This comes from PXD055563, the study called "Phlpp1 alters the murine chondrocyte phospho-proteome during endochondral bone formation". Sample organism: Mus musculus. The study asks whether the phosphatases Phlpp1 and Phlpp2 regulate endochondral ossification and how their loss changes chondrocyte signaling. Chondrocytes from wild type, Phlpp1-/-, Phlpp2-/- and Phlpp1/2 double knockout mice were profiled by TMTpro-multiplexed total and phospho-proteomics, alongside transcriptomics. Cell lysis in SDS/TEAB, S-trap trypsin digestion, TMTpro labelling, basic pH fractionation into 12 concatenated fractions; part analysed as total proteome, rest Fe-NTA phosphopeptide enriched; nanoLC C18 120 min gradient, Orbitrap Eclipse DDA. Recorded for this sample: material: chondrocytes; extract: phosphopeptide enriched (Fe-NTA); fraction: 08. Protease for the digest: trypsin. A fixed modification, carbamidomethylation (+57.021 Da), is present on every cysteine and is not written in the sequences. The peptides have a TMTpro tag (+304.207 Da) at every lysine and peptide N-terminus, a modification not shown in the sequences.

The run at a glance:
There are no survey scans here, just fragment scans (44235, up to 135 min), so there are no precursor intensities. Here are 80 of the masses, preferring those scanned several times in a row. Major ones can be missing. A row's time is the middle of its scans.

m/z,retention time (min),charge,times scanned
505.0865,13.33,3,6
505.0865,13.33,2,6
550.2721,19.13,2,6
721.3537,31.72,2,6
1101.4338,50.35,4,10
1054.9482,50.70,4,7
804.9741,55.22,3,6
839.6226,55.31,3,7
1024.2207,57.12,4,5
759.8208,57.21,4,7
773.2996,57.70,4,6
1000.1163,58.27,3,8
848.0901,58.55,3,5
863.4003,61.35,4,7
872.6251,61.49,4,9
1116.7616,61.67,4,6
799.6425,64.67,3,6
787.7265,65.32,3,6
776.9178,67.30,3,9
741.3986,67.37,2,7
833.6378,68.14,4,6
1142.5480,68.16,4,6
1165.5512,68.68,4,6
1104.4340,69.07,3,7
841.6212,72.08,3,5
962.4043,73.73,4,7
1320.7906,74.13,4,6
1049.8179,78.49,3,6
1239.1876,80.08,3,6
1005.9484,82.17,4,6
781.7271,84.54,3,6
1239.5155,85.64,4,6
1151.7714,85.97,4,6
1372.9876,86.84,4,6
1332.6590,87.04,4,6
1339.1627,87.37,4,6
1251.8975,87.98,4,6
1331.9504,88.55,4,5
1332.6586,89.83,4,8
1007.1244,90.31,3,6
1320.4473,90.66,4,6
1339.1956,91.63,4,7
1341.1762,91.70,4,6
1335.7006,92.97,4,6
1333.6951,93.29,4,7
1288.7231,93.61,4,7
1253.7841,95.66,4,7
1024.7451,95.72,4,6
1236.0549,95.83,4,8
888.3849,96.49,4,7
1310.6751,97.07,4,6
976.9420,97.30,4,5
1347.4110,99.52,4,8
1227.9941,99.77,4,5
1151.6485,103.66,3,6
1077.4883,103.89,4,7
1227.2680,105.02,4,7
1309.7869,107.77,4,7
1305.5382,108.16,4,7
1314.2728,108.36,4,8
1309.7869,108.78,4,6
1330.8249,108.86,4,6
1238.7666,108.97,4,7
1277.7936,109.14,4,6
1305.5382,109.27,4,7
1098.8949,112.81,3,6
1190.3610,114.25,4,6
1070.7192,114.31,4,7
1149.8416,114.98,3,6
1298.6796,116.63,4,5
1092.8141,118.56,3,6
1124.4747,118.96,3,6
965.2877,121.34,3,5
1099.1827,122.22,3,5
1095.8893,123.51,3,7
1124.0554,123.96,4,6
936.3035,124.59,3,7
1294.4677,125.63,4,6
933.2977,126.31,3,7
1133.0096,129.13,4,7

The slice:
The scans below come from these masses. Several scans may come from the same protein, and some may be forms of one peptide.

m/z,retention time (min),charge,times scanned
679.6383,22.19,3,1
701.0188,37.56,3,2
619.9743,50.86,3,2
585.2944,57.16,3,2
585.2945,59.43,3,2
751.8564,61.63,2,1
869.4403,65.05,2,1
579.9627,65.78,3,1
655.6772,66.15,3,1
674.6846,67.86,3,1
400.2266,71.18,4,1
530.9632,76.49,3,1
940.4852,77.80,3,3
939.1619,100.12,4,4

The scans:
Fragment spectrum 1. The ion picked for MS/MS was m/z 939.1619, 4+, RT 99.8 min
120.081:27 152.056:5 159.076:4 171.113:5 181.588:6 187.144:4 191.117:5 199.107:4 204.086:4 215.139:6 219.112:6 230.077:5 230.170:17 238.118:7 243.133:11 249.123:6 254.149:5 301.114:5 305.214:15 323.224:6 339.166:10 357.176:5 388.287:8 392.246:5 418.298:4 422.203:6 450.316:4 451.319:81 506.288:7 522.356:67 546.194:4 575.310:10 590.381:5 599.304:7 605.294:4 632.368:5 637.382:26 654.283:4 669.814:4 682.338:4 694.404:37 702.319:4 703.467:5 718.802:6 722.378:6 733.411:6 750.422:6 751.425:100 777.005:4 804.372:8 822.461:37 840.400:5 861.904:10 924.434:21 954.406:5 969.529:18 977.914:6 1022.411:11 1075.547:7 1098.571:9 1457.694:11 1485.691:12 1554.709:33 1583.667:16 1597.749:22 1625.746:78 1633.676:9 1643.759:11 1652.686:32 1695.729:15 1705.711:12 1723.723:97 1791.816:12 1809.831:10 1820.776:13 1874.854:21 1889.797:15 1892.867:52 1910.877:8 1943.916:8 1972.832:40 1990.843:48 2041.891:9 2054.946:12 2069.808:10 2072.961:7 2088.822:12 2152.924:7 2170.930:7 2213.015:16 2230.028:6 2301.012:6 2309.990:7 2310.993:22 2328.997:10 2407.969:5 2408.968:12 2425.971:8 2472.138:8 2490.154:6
Potential peptides:
  SNS(ph)FSDEREFS(ph)APST(ph)PTGTLEFAGGDAK (prob. 50%)
  SNS(ph)FSDEREFSAPS(ph)T(ph)PTGTLEFAGGDAK (prob. 10%)
  SNSFS(ph)DEREFS(ph)APST(ph)PTGTLEFAGGDAK (prob. 10%)
  SNS(ph)FSDEREFS(ph)APSTPT(ph)GTLEFAGGDAK (prob. 5%)
Assigned peaks (first sequence):
y1 451.319
y2 522.356
y3 637.382
y4 694.404
y5 751.425
y6 822.461
y7 969.529
y8 1098.571
b1 392.246
b2 506.288
b6 1022.411
b8++ 654.283
b9++ 718.802
b10 1583.667
y5-H2O 733.411
y19-NH3 2301.012
b3-H3PO4 575.310
b4-H3PO4 722.378
b6-H3PO4 924.434
b8-H3PO4++ 605.294
b9-H3PO4++ 669.814
b10-H3PO4 1485.691
b11-H3PO4 1652.686
b12-H3PO4 1723.723
b13-H3PO4 1820.776
b14-H3PO4++ 954.406
b15-H3PO4 2088.822
internal TG 159.076
internal PT-CO 171.113
internal TL-CO 187.144
internal FA-CO 191.117
internal PT 199.107
internal TL 215.139
internal FA 219.112
internal GGD 230.077
internal LE 243.133
internal AGGD 301.114
internal PTGT 357.176
internal PTGTLE 599.304
immonium F 120.081
whole tag 305.214

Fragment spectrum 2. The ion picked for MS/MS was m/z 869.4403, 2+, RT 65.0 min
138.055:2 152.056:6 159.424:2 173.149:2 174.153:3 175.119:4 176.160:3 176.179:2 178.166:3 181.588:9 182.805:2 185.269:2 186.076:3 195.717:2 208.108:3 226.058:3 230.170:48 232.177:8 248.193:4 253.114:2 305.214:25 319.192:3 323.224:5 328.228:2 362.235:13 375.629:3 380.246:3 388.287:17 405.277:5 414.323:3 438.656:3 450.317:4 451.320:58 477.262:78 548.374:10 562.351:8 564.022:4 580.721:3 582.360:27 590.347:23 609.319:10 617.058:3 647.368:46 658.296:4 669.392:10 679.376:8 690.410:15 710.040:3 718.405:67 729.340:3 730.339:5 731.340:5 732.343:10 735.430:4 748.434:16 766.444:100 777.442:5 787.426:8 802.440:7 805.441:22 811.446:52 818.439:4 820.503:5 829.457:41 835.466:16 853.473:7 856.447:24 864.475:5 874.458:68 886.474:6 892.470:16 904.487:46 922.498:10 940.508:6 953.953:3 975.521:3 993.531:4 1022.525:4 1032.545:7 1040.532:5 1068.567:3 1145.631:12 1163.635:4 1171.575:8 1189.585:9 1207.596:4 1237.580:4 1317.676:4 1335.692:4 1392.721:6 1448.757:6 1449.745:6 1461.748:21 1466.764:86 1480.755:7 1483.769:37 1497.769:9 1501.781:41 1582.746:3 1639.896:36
Potential peptides:
  GDLGASS(ph)PSMK (prob. 98%)
Assigned peaks:
y1 451.320
y2 582.360
y3 669.392
y4 766.444
b1 362.235
b2 477.262
b3 590.347
b4 647.368
b5 718.405
b6 805.441
y4-H2O 748.434
y5-H3PO4 835.466
y6-H3PO4 922.498
y7-H3PO4 993.531
y9-H3PO4 1163.635
b6-H2O 787.426
b7-H3PO4 874.458
b10-H3PO4 1189.585
a3 562.351
a5 690.410
a6 777.442
whole tag 305.214

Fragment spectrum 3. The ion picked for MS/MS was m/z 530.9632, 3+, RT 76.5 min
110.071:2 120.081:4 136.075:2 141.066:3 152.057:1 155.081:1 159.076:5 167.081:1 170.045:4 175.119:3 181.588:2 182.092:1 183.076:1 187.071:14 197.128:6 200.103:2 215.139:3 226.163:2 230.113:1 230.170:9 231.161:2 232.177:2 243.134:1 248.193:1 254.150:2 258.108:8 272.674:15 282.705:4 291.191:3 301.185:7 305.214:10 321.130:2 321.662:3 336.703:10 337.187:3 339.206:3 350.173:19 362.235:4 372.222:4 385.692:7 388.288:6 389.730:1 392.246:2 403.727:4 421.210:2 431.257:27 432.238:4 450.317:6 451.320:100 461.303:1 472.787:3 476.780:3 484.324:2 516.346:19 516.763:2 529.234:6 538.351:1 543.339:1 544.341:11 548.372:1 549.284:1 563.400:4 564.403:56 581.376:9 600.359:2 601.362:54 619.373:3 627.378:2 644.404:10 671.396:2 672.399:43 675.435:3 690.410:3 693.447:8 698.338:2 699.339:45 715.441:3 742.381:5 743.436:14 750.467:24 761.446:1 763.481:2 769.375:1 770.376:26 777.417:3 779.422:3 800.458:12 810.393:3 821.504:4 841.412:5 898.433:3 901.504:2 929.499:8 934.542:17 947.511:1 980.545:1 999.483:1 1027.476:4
Potential peptides:
  GS(ph)LGAAGELK (prob. 99%)
Assigned peaks:
y1 451.320
y1++ 226.163
y2 564.403
y2++ 282.705
y3 693.447
y4 750.467
y5 821.504
b1 362.235
b2 529.234
b4 699.339
b5 770.376
b6 841.412
b7 898.433
b8 1027.476
y3-H2O 675.435
b2-H3PO4 431.257
b3-H3PO4 544.341
b4-H3PO4 601.362
b5-H3PO4 672.399
b6-H3PO4 743.436
b7-H3PO4 800.458
b8-H3PO4 929.499
a5 742.381
a8 999.483
internal GE-CO 159.076
internal GE 187.071
internal GAA 200.103
internal EL-CO 215.139
internal EL 243.134
internal AGE 258.108
whole tag 305.214

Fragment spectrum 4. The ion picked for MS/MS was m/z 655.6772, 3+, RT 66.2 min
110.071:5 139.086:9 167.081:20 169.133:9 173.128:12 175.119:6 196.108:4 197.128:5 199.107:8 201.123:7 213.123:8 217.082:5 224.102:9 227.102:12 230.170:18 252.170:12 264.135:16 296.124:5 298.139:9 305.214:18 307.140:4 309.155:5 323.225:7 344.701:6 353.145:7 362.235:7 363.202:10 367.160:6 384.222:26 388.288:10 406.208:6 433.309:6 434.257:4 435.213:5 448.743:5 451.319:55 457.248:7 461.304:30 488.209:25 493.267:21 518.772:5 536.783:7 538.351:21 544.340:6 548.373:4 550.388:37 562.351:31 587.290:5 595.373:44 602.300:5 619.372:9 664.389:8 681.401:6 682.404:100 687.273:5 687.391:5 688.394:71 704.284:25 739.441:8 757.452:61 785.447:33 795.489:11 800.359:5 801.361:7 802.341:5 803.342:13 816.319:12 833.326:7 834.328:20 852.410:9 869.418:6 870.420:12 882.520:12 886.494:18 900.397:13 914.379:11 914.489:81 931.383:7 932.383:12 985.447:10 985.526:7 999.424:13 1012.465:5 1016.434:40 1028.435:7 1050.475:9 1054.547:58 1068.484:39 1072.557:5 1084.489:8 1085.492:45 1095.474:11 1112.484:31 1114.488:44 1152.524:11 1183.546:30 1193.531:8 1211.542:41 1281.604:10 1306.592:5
Potential peptides:
  GVTGS(ph)PEASISGSK (prob. 99%)
Assigned peaks:
y1 451.319
y2 538.351
y3 595.373
y4 682.404
y5 795.489
y6 882.520
b1 362.235
b2 461.304
b3 562.351
b4 619.372
b7 1012.465
y4-H2O 664.389
b3-H2O 544.340
b5-H3PO4 688.394
b6-H3PO4 785.447
b7-H3PO4 914.489
b8-H3PO4 985.526
b9-H3PO4 1072.557
b9-H2O 1152.524
a2 433.309
internal PEA 298.139
whole tag 305.214

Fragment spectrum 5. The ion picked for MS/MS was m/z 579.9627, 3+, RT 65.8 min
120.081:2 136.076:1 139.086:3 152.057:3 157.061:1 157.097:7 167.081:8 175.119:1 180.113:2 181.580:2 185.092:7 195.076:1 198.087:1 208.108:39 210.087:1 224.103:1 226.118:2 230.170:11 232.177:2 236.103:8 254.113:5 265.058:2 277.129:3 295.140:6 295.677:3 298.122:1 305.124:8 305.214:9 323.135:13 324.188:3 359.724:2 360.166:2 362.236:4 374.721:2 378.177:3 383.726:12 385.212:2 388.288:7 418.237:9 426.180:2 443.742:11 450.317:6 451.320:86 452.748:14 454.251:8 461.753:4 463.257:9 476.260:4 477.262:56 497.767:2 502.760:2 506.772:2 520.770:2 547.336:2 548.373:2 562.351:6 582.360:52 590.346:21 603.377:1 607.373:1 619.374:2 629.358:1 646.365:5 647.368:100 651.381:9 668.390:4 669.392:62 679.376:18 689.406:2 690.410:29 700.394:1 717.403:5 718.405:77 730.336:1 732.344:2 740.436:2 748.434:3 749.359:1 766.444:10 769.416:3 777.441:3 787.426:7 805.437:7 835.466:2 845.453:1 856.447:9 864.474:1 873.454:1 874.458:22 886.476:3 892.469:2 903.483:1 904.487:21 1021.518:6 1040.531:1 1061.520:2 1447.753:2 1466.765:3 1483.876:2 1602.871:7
Same neutral mass as scan 2, in a different charge state. Recurring here: that scan's b3, b4, b5, b6, y1, y2, y3 and y4.
Potential peptides:
  GDLGASS(ph)PSMK (prob. 98%)
Assigned peaks:
y1 451.320
y2 582.360
y3 669.392
y4 766.444
y4++ 383.726
b1 362.236
b2 477.262
b3 590.346
b4 647.368
b5 718.405
b6 805.437
y3-H2O 651.381
y4-H2O 748.434
y4-H2O++ 374.721
y5-H3PO4 835.466
y5-H3PO4++ 418.237
y6-H3PO4++ 461.753
b4-H2O 629.358
b5-H2O 700.394
b6-H2O 787.426
b7-H3PO4 874.458
a3 562.351
a4 619.374
a5 690.410
a6 777.441
internal PS-CO 157.097
internal PS-H2O 167.081
internal PS 185.092
internal S(ph)P 265.058
whole tag 305.214

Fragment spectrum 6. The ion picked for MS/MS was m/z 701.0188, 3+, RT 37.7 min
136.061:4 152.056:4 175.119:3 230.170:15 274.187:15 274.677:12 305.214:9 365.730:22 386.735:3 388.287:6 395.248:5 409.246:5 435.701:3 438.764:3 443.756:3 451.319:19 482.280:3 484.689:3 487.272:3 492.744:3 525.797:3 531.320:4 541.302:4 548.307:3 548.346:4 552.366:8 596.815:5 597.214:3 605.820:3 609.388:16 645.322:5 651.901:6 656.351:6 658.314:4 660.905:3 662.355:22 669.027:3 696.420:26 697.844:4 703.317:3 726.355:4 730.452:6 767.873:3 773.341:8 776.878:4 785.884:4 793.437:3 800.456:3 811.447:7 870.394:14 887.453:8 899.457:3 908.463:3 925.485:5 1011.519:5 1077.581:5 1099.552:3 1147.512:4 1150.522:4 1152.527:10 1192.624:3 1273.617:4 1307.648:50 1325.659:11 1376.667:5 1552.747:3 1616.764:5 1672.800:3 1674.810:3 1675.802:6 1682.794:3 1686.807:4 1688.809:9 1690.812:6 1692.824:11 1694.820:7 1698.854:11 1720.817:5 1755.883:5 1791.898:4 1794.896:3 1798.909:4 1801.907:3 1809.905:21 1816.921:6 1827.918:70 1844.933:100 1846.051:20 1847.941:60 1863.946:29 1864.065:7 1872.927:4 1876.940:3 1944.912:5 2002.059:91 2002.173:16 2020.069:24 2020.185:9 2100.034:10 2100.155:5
Potential peptides:
  SRLS(ph)SSSSNDSGTK (prob. 98%)
Assigned peaks:
y1 451.319
y2 552.366
y3 609.388
y4 696.420
y5 811.447
y6 925.485
y8 1099.552
y10 1273.617
b2 548.346
b2++ 274.677
b10++ 703.317
y5-H2O 793.437
y6-NH3 908.463
b2-NH3 531.320
b4-H3PO4 730.452
b4-H3PO4++ 365.730
b5-H3PO4++ 409.246
b6-H2O++ 492.744
b9-H3PO4 1192.624
b9-H3PO4++ 596.815
b10-H3PO4 1307.648
b11-H3PO4++ 697.844
b12-H3PO4++ 726.355
b13-H3PO4 1552.747
b13-H3PO4++ 776.878
whole tag 305.214

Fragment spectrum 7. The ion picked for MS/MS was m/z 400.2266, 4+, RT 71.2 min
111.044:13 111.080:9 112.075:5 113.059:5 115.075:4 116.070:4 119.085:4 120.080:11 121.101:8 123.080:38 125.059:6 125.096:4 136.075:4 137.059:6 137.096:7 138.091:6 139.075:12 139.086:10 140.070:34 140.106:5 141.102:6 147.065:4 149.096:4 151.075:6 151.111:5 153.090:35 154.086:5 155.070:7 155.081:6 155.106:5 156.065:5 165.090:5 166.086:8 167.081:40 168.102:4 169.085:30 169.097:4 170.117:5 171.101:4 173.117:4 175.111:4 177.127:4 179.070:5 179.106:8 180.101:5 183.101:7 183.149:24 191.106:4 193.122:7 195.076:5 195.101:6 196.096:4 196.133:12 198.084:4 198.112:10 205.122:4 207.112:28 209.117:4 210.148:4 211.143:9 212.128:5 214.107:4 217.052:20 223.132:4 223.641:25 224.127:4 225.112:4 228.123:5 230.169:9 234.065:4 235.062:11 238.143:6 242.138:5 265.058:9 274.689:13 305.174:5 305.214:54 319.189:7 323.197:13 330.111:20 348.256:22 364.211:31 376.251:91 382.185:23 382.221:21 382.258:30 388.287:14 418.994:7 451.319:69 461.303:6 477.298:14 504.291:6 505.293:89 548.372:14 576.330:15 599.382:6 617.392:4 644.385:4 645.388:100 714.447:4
Potential peptides:
  AEAPLPS(ph)PK (prob. 99%)
Assigned peaks:
y1 451.319
y2 548.372
y2++ 274.689
b1 376.251
b2 505.293
b3 576.330
y3-H3PO4 617.392
y4-H3PO4 714.447
a1 348.256
a2 477.298
whole tag 305.214

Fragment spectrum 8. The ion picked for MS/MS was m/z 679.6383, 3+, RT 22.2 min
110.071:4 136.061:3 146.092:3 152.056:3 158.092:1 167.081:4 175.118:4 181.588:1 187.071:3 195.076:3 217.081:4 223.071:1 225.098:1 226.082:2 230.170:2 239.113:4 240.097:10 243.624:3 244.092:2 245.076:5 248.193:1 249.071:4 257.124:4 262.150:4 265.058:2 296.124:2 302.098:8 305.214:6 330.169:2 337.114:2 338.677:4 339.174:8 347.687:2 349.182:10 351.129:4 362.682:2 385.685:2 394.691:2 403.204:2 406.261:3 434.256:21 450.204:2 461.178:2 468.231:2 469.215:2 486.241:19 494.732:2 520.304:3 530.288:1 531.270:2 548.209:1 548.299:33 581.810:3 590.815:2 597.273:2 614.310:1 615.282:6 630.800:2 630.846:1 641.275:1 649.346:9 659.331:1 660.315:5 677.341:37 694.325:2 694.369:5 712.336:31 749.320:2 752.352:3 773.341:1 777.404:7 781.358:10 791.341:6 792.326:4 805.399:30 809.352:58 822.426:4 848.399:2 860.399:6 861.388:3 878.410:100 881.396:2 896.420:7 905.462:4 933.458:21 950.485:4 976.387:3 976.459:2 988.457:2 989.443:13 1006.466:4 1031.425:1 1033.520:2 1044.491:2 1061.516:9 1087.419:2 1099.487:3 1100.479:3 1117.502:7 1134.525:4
Potential peptides:
  ENEQQQPS(ph)PEHSSR (prob. 99%)
Assigned peaks:
y1 175.118
y2 262.150
y3 349.182
y4 486.241
y4++ 243.624
y5 615.282
y6 712.336
y8 976.387
b1 434.256
b2 548.299
b3 677.341
b4 805.399
b5 933.458
b6 1061.516
y1-NH3 158.092
y4-H2O 468.231
y4-NH3 469.215
y5-H2O 597.273
y6-H2O 694.325
y7-H3PO4 781.358
y8-H3PO4 878.410
y9-H3PO4 1006.466
y9-NH3 1087.419
y10-H3PO4 1134.525
b2-H2O 530.288
b2-NH3 531.270
b3-H2O 659.331
b3-NH3 660.315
b6-NH3 1044.491
a1 406.261
a2 520.304
a3 649.346
a4 777.404
a5 905.462
a6 1033.520
internal HS 225.098
internal NE-H2O 226.082
internal NE 244.092
internal QQ 257.124
internal PS(ph) 265.058
immonium H 110.071
whole tag 305.214

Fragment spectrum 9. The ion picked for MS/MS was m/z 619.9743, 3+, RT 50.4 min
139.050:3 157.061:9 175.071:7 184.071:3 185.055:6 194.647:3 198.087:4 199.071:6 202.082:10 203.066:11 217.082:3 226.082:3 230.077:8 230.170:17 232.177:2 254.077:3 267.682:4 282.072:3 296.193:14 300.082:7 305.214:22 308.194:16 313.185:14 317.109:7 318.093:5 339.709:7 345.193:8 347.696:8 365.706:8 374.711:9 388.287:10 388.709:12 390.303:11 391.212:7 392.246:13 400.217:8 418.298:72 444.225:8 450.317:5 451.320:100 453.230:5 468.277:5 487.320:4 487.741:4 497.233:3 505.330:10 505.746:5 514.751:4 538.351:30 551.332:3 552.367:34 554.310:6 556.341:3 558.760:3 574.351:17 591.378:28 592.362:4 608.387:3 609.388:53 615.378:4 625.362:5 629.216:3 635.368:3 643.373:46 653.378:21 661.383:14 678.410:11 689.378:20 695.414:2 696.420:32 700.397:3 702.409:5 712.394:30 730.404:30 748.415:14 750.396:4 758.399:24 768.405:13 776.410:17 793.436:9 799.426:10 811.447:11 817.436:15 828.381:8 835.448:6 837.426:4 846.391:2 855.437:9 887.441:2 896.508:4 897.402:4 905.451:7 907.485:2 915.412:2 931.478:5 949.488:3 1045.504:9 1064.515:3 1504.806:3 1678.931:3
Potential peptides:
  LSSS(ph)SSNDSGTK (prob. 50%)
  LSS(ph)SSSNDSGTK (prob. 40%)
  LSSSS(ph)SNDSGTK (prob. 5%)
Assigned peaks (first sequence):
y1 451.320
y2 552.367
y3 609.388
y4 696.420
y5 811.447
b1 418.298
b2 505.330
b3 592.362
b5 846.391
y2-H2O++ 267.682
y3-H2O 591.378
y3-H2O++ 296.193
y4-H2O 678.410
y4-H2O++ 339.709
y5-H2O 793.436
y6-H2O 907.485
b2-H2O 487.320
b3-H2O 574.351
b4-H3PO4 661.383
b5-H3PO4 748.415
b5-H2O 828.381
b6-H3PO4 835.448
b6-H2O 915.412
b7-H3PO4 949.488
b8-H3PO4 1064.515
a1 390.303
internal SS-H2O 157.061
internal SS 175.071
internal SN-H2O 184.071
internal DS-H2O 185.055
internal SN 202.082
internal DS 203.066
internal ND 230.077
internal SND 317.109
whole tag 305.214

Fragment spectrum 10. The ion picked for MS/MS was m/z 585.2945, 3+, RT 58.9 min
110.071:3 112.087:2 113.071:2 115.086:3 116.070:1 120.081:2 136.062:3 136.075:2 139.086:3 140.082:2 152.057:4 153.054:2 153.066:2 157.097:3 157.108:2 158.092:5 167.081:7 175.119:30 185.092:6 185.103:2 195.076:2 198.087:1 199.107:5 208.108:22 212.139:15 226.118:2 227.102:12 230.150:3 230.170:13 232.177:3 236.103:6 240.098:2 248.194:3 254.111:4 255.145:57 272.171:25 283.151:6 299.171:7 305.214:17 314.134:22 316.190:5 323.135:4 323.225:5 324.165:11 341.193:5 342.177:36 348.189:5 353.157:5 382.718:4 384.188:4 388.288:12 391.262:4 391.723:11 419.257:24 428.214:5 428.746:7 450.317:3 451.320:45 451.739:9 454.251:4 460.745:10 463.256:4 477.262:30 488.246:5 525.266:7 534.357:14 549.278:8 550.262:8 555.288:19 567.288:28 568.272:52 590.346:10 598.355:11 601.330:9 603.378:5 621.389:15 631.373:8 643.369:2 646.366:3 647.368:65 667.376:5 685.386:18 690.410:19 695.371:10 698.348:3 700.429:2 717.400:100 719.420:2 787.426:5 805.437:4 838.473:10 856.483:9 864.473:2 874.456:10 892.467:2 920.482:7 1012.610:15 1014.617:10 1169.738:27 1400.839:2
Compared with scan 5, this peptide measures about 16.00 Da heavier. The peaks in common include scan 5's b2, b3, b4, b6 and y1. Moved by the same mass, divided by the ion's charge: scan 5's y2 to 598.355, y3 to 685.386, y4++ to 391.723.
Potential peptides:
  GDLGASS(ph)PSM(ox)K (prob. 90%)
  GDLGASSPS(ph)M(ox)K (prob. 5%)
Assigned peaks (first sequence):
y1 451.320
y2 598.355
y3 685.386
y4++ 391.723
b2 477.262
b3 590.346
b4 647.368
b6 805.437
y2-CH4SO 534.357
y3-CH4SO 621.389
y3-H2O 667.376
y4-H2O++ 382.718
b6-H2O 787.426
b7-H3PO4 874.456
whole tag 305.214

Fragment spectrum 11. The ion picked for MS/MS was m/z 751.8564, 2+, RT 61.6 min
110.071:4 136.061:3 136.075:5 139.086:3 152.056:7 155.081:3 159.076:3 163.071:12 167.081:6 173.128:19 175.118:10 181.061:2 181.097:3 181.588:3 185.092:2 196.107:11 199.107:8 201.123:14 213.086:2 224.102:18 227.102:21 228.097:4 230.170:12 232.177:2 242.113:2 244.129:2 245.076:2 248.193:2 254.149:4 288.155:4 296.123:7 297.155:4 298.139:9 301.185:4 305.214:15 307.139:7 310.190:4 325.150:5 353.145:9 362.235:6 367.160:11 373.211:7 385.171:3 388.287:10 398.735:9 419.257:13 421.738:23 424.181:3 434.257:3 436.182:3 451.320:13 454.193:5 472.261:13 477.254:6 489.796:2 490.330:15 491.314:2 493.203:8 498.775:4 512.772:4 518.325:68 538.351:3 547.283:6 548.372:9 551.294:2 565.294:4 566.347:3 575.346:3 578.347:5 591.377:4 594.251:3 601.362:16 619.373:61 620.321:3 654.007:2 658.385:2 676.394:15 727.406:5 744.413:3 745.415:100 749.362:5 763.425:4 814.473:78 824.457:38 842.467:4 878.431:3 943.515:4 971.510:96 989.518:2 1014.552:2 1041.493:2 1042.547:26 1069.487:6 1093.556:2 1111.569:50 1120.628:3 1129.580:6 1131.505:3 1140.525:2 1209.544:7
Potential peptides:
  GGVTGS(ph)PEASISG (prob. 99%)
Assigned peaks:
y2 163.071
b1 362.235
b2 419.257
b3 518.325
b4 619.373
b5 676.394
b8 1069.487
b9 1140.525
b4-H2O 601.362
b5-H2O 658.385
b6-H3PO4 745.415
b7-H3PO4 842.467
b8-H3PO4 971.510
b9-H3PO4 1042.547
b10-H3PO4 1129.580
b10-H2O 1209.544
a3 490.330
a4 591.377
a8 1041.493
internal TG 159.076
internal VT-CO 173.128
internal PE-CO 199.107
internal VT 201.123
internal PE 227.102
internal SIS 288.155
internal PEA 298.139
internal PEAS 385.171
whole tag 305.214

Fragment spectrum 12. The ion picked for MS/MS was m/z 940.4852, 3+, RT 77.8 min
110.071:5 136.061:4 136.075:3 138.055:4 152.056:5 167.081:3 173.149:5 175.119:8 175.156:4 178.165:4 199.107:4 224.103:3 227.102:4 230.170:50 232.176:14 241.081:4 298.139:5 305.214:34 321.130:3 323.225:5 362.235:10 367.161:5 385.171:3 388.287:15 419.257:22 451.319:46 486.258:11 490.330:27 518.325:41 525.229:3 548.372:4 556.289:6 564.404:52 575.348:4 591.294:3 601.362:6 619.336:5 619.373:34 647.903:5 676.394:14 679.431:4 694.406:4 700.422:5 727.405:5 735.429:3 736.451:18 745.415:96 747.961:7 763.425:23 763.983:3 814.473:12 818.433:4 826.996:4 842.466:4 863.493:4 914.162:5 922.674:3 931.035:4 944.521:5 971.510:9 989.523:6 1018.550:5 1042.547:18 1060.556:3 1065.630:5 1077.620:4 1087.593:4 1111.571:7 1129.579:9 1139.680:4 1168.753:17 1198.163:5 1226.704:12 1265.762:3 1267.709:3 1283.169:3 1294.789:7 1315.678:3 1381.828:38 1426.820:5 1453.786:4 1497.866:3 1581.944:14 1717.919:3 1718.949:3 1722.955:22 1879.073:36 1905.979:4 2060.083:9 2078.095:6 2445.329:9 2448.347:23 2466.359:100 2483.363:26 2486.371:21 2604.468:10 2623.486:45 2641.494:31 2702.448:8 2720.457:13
Against scan 11, the neutral mass is about 1316.74 Da heavier. The peaks in common include that scan's b1, b2, b3, b4 and b5.
Potential peptides:
  GGVTGS(ph)PEASISGS(ph)KGDLK (prob. 95%)
Assigned peaks:
y1 451.319
y2 564.404
y3 679.431
y4 736.451
y5 1168.753
b1 362.235
b2 419.257
b3 518.325
b4 619.373
b5 676.394
y7-H3PO4 1294.789
y7-H3PO4++ 647.903
y8-H3PO4 1381.828
y9-H3PO4++ 747.961
y10-H3PO4 1581.944
y11-H3PO4++ 826.996
y13-H3PO4 1879.073
b4-H2O 601.362
b6-H3PO4 745.415
b7-H3PO4 842.466
b8-H3PO4 971.510
b9-H3PO4 1042.547
b10-H3PO4 1129.579
a3 490.330
internal PE-CO 199.107
internal PE 227.102
internal PEA 298.139
internal PEAS 385.171
whole tag 305.214

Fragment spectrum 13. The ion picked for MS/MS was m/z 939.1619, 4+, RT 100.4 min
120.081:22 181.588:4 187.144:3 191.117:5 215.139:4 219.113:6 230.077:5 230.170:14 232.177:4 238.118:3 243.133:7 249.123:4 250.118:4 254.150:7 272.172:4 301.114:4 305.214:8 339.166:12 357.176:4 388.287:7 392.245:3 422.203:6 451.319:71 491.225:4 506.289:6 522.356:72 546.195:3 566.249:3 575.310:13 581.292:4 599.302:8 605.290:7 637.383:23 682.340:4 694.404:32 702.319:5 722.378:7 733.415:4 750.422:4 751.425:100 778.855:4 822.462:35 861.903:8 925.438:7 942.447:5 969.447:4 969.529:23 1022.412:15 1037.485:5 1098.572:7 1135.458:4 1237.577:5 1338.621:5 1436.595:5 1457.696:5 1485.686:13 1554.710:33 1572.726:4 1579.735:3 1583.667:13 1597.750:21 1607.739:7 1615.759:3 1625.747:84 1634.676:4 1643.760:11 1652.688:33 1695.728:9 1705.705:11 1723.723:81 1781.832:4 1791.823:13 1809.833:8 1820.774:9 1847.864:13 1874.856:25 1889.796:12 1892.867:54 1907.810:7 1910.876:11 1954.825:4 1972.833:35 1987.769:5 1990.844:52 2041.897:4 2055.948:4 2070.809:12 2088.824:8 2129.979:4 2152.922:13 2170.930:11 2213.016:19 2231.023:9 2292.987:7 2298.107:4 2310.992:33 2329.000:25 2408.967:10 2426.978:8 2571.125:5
Potential peptides:
  SNS(ph)FSDEREFS(ph)APST(ph)PTGTLEFAGGDAK (prob. 35%)
  SNS(ph)FSDEREFSAPS(ph)T(ph)PTGTLEFAGGDAK (prob. 30%)
  SNS(ph)FSDEREFS(ph)APS(ph)TPTGTLEFAGGDAK (prob. 10%)
Assigned peaks (first sequence):
y1 451.319
y2 522.356
y3 637.383
y4 694.404
y5 751.425
y6 822.462
y7 969.529
y8 1098.572
b1 392.245
b2 506.289
b6 1022.412
b9 1436.595
b10 1583.667
y5-H2O 733.415
b3-H3PO4 575.310
b4-H3PO4 722.378
b8-H3PO4++ 605.290
b9-H3PO4 1338.621
b10-H3PO4 1485.686
b11-H3PO4 1652.688
b12-H3PO4 1723.723
b13-H3PO4 1820.774
b14-H3PO4 1907.810
b14-H2O 1987.769
b15-H3PO4 2088.824
internal TL-CO 187.144
internal FA-CO 191.117
internal TL 215.139
internal FA 219.113
internal GGD 230.077
internal LE 243.133
internal AGGD 301.114
internal PTGT 357.176
internal PTGTLE 599.302
immonium F 120.081
whole tag 305.214

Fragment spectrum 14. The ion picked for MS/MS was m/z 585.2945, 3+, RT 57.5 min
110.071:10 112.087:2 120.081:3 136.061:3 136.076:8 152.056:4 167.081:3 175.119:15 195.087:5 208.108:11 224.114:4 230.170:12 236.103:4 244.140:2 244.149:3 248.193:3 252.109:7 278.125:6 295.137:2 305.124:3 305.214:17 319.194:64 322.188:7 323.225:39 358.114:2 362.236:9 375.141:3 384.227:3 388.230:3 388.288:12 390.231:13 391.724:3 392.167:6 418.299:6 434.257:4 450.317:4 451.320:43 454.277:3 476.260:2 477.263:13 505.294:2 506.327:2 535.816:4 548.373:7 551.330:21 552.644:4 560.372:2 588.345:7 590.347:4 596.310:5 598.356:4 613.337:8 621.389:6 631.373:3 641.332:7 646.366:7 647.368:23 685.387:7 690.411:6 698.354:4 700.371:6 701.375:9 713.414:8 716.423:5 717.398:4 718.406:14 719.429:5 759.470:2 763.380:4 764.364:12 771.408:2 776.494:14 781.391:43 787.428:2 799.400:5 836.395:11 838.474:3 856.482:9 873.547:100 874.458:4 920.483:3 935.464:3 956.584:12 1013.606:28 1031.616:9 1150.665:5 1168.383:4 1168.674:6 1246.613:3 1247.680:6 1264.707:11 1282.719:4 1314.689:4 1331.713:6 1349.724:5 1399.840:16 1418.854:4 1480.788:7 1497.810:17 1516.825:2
Same precursor as scan 10. Shared peaks include that scan's b2, b3, b4, y1, y2, y3 and y4++.
Potential peptides:
  GDLGASS(ph)PSM(ox)K (prob. 70%)
  GDLGAS(ph)SPSM(ox)K (prob. 20%)
Assigned peaks (first sequence):
y1 451.320
y2 598.356
y3 685.387
y4++ 391.724
b1 362.236
b2 477.263
b3 590.347
b4 647.368
b5 718.406
y3-CH4SO 621.389
b6-H2O 787.428
b7-H3PO4 874.458
a5 690.411
whole tag 305.214

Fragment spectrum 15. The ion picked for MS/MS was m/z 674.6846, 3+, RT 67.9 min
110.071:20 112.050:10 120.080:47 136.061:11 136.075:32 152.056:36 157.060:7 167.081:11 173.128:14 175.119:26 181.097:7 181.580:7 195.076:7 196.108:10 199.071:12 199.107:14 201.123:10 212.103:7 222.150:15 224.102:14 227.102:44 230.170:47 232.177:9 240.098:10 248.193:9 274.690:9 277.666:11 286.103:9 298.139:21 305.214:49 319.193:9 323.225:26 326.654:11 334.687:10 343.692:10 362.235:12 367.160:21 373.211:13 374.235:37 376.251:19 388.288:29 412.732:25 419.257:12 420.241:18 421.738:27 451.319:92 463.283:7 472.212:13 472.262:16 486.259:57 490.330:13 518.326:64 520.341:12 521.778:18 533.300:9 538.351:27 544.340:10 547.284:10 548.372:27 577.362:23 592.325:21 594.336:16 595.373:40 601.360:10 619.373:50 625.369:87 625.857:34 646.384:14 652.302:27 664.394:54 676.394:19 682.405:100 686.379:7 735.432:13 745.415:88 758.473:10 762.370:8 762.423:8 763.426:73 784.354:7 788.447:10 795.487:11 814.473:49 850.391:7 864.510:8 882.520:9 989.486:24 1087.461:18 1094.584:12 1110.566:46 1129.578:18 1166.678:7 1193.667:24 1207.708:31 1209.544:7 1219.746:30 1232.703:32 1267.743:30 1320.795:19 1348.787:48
Against scan 4, this peptide measures about 57.02 Da heavier. Recurring here: scan 4's b1, y1, y2, y3, y4, y5 and y6. Shifted by that mass: that scan's b2 to 518.326 (b3 here), b3 to 619.373 (b4 here), b4 to 676.394 (b5 here).
Potential peptides:
  GGVTGS(ph)PEASISGSK (prob. 99%)
Assigned peaks:
y1 451.319
y2 538.351
y3 595.373
y4 682.405
y5 795.487
y6 882.520
b1 362.235
b2 419.257
b3 518.326
b4 619.373
b5 676.394
y2-H2O 520.341
y3-H2O 577.362
y4-H2O 664.394
y6-H2O 864.510
b4-H2O 601.360
b6-H3PO4 745.415
b10-H3PO4 1129.578
b10-H2O 1209.544
a3 490.330
internal PEA 298.139
whole tag 305.214

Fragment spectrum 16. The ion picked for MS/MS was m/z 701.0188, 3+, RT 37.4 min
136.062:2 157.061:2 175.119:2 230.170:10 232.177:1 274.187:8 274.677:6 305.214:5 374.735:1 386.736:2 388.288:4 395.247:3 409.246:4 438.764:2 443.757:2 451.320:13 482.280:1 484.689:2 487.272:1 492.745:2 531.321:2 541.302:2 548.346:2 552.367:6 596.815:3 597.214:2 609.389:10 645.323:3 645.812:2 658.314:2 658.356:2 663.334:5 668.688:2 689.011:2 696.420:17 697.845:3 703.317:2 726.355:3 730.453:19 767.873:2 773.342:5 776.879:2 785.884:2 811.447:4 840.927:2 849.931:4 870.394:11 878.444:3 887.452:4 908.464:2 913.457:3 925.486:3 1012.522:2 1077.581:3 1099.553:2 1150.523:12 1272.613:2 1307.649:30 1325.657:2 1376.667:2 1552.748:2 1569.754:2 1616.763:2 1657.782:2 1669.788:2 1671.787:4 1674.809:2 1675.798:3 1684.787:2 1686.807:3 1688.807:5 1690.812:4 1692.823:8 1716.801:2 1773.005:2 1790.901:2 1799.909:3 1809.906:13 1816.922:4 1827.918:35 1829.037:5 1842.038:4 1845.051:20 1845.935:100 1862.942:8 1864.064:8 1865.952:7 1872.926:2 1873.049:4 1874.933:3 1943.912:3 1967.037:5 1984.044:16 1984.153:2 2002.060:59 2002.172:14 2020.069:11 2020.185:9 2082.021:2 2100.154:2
Same precursor as scan 6 and at about the same time. A modification may sit on another residue here, which would move the fragments between the two sites. Recurring here: that scan's b10++, y1, y2, y3, y4, y5, y6 and y8.
Potential peptides:
  SRLSS(ph)SSSNDSGTK (prob. 75%)
  SRLS(ph)SSSSNDSGTK (prob. 10%)
  SRLSSS(ph)SSNDSGTK (prob. 10%)
Assigned peaks (first sequence):
y1 451.320
y2 552.367
y3 609.389
y4 696.420
y5 811.447
y6 925.486
y7 1012.522
y8 1099.553
b2 548.346
b2++ 274.677
b4++ 374.735
b10++ 703.317
y6-NH3 908.464
b2-NH3 531.321
b4-H2O 730.453
b5-H3PO4++ 409.246
b6-H2O++ 492.745
b9-H3PO4++ 596.815
b10-H3PO4 1307.649
b11-H3PO4++ 697.845
b12-H3PO4++ 726.355
b13-H3PO4 1552.748
b13-H3PO4++ 776.879
whole tag 305.214

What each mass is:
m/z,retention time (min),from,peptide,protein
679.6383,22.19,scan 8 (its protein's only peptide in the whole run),ENEQQQPS(ph)PEHSSR,Zbtb25 (rests on one peptide)
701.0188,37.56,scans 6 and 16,SRLS(ph)SSSSNDSGTK,Ahnak
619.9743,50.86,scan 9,LSSS(ph)SSNDSGTK (site uncertain),Ahnak
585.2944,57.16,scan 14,GDLGASS(ph)PSM(ox)K (site uncertain),Ahnak
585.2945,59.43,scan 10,GDLGASS(ph)PSM(ox)K (site uncertain),Ahnak
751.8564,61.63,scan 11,GGVTGS(ph)PEASISG,Ahnak
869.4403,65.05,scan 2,GDLGASS(ph)PSMK,Ahnak
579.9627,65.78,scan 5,GDLGASS(ph)PSMK,Ahnak
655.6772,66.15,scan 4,GVTGS(ph)PEASISGSK,Ahnak
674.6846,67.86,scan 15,GGVTGS(ph)PEASISGSK,Ahnak
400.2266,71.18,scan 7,AEAPLPS(ph)PK,Ahnak
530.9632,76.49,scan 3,GS(ph)LGAAGELK,Ahnak
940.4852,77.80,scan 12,GGVTGS(ph)PEASISGS(ph)KGDLK,Ahnak
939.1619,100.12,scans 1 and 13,SNS(ph)FSDEREFS(ph)APST(ph)PTGTLEFAGGDAK (uncertain),"Ahnak, if the peptide is right"

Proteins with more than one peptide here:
- Scans 2, 3, 4, 5, 6, 7, 9, 10, 11, 12, 14, 15 and 16: 9 peptides of AHNAK nucleoprotein (Ahnak, E9Q616). These scans cover residues 4884-4892, 5093-5103, 5243-5252, 5499-5517 and 5626-5639 of its 5656 residues. Scans 1 and 13 may belong here too.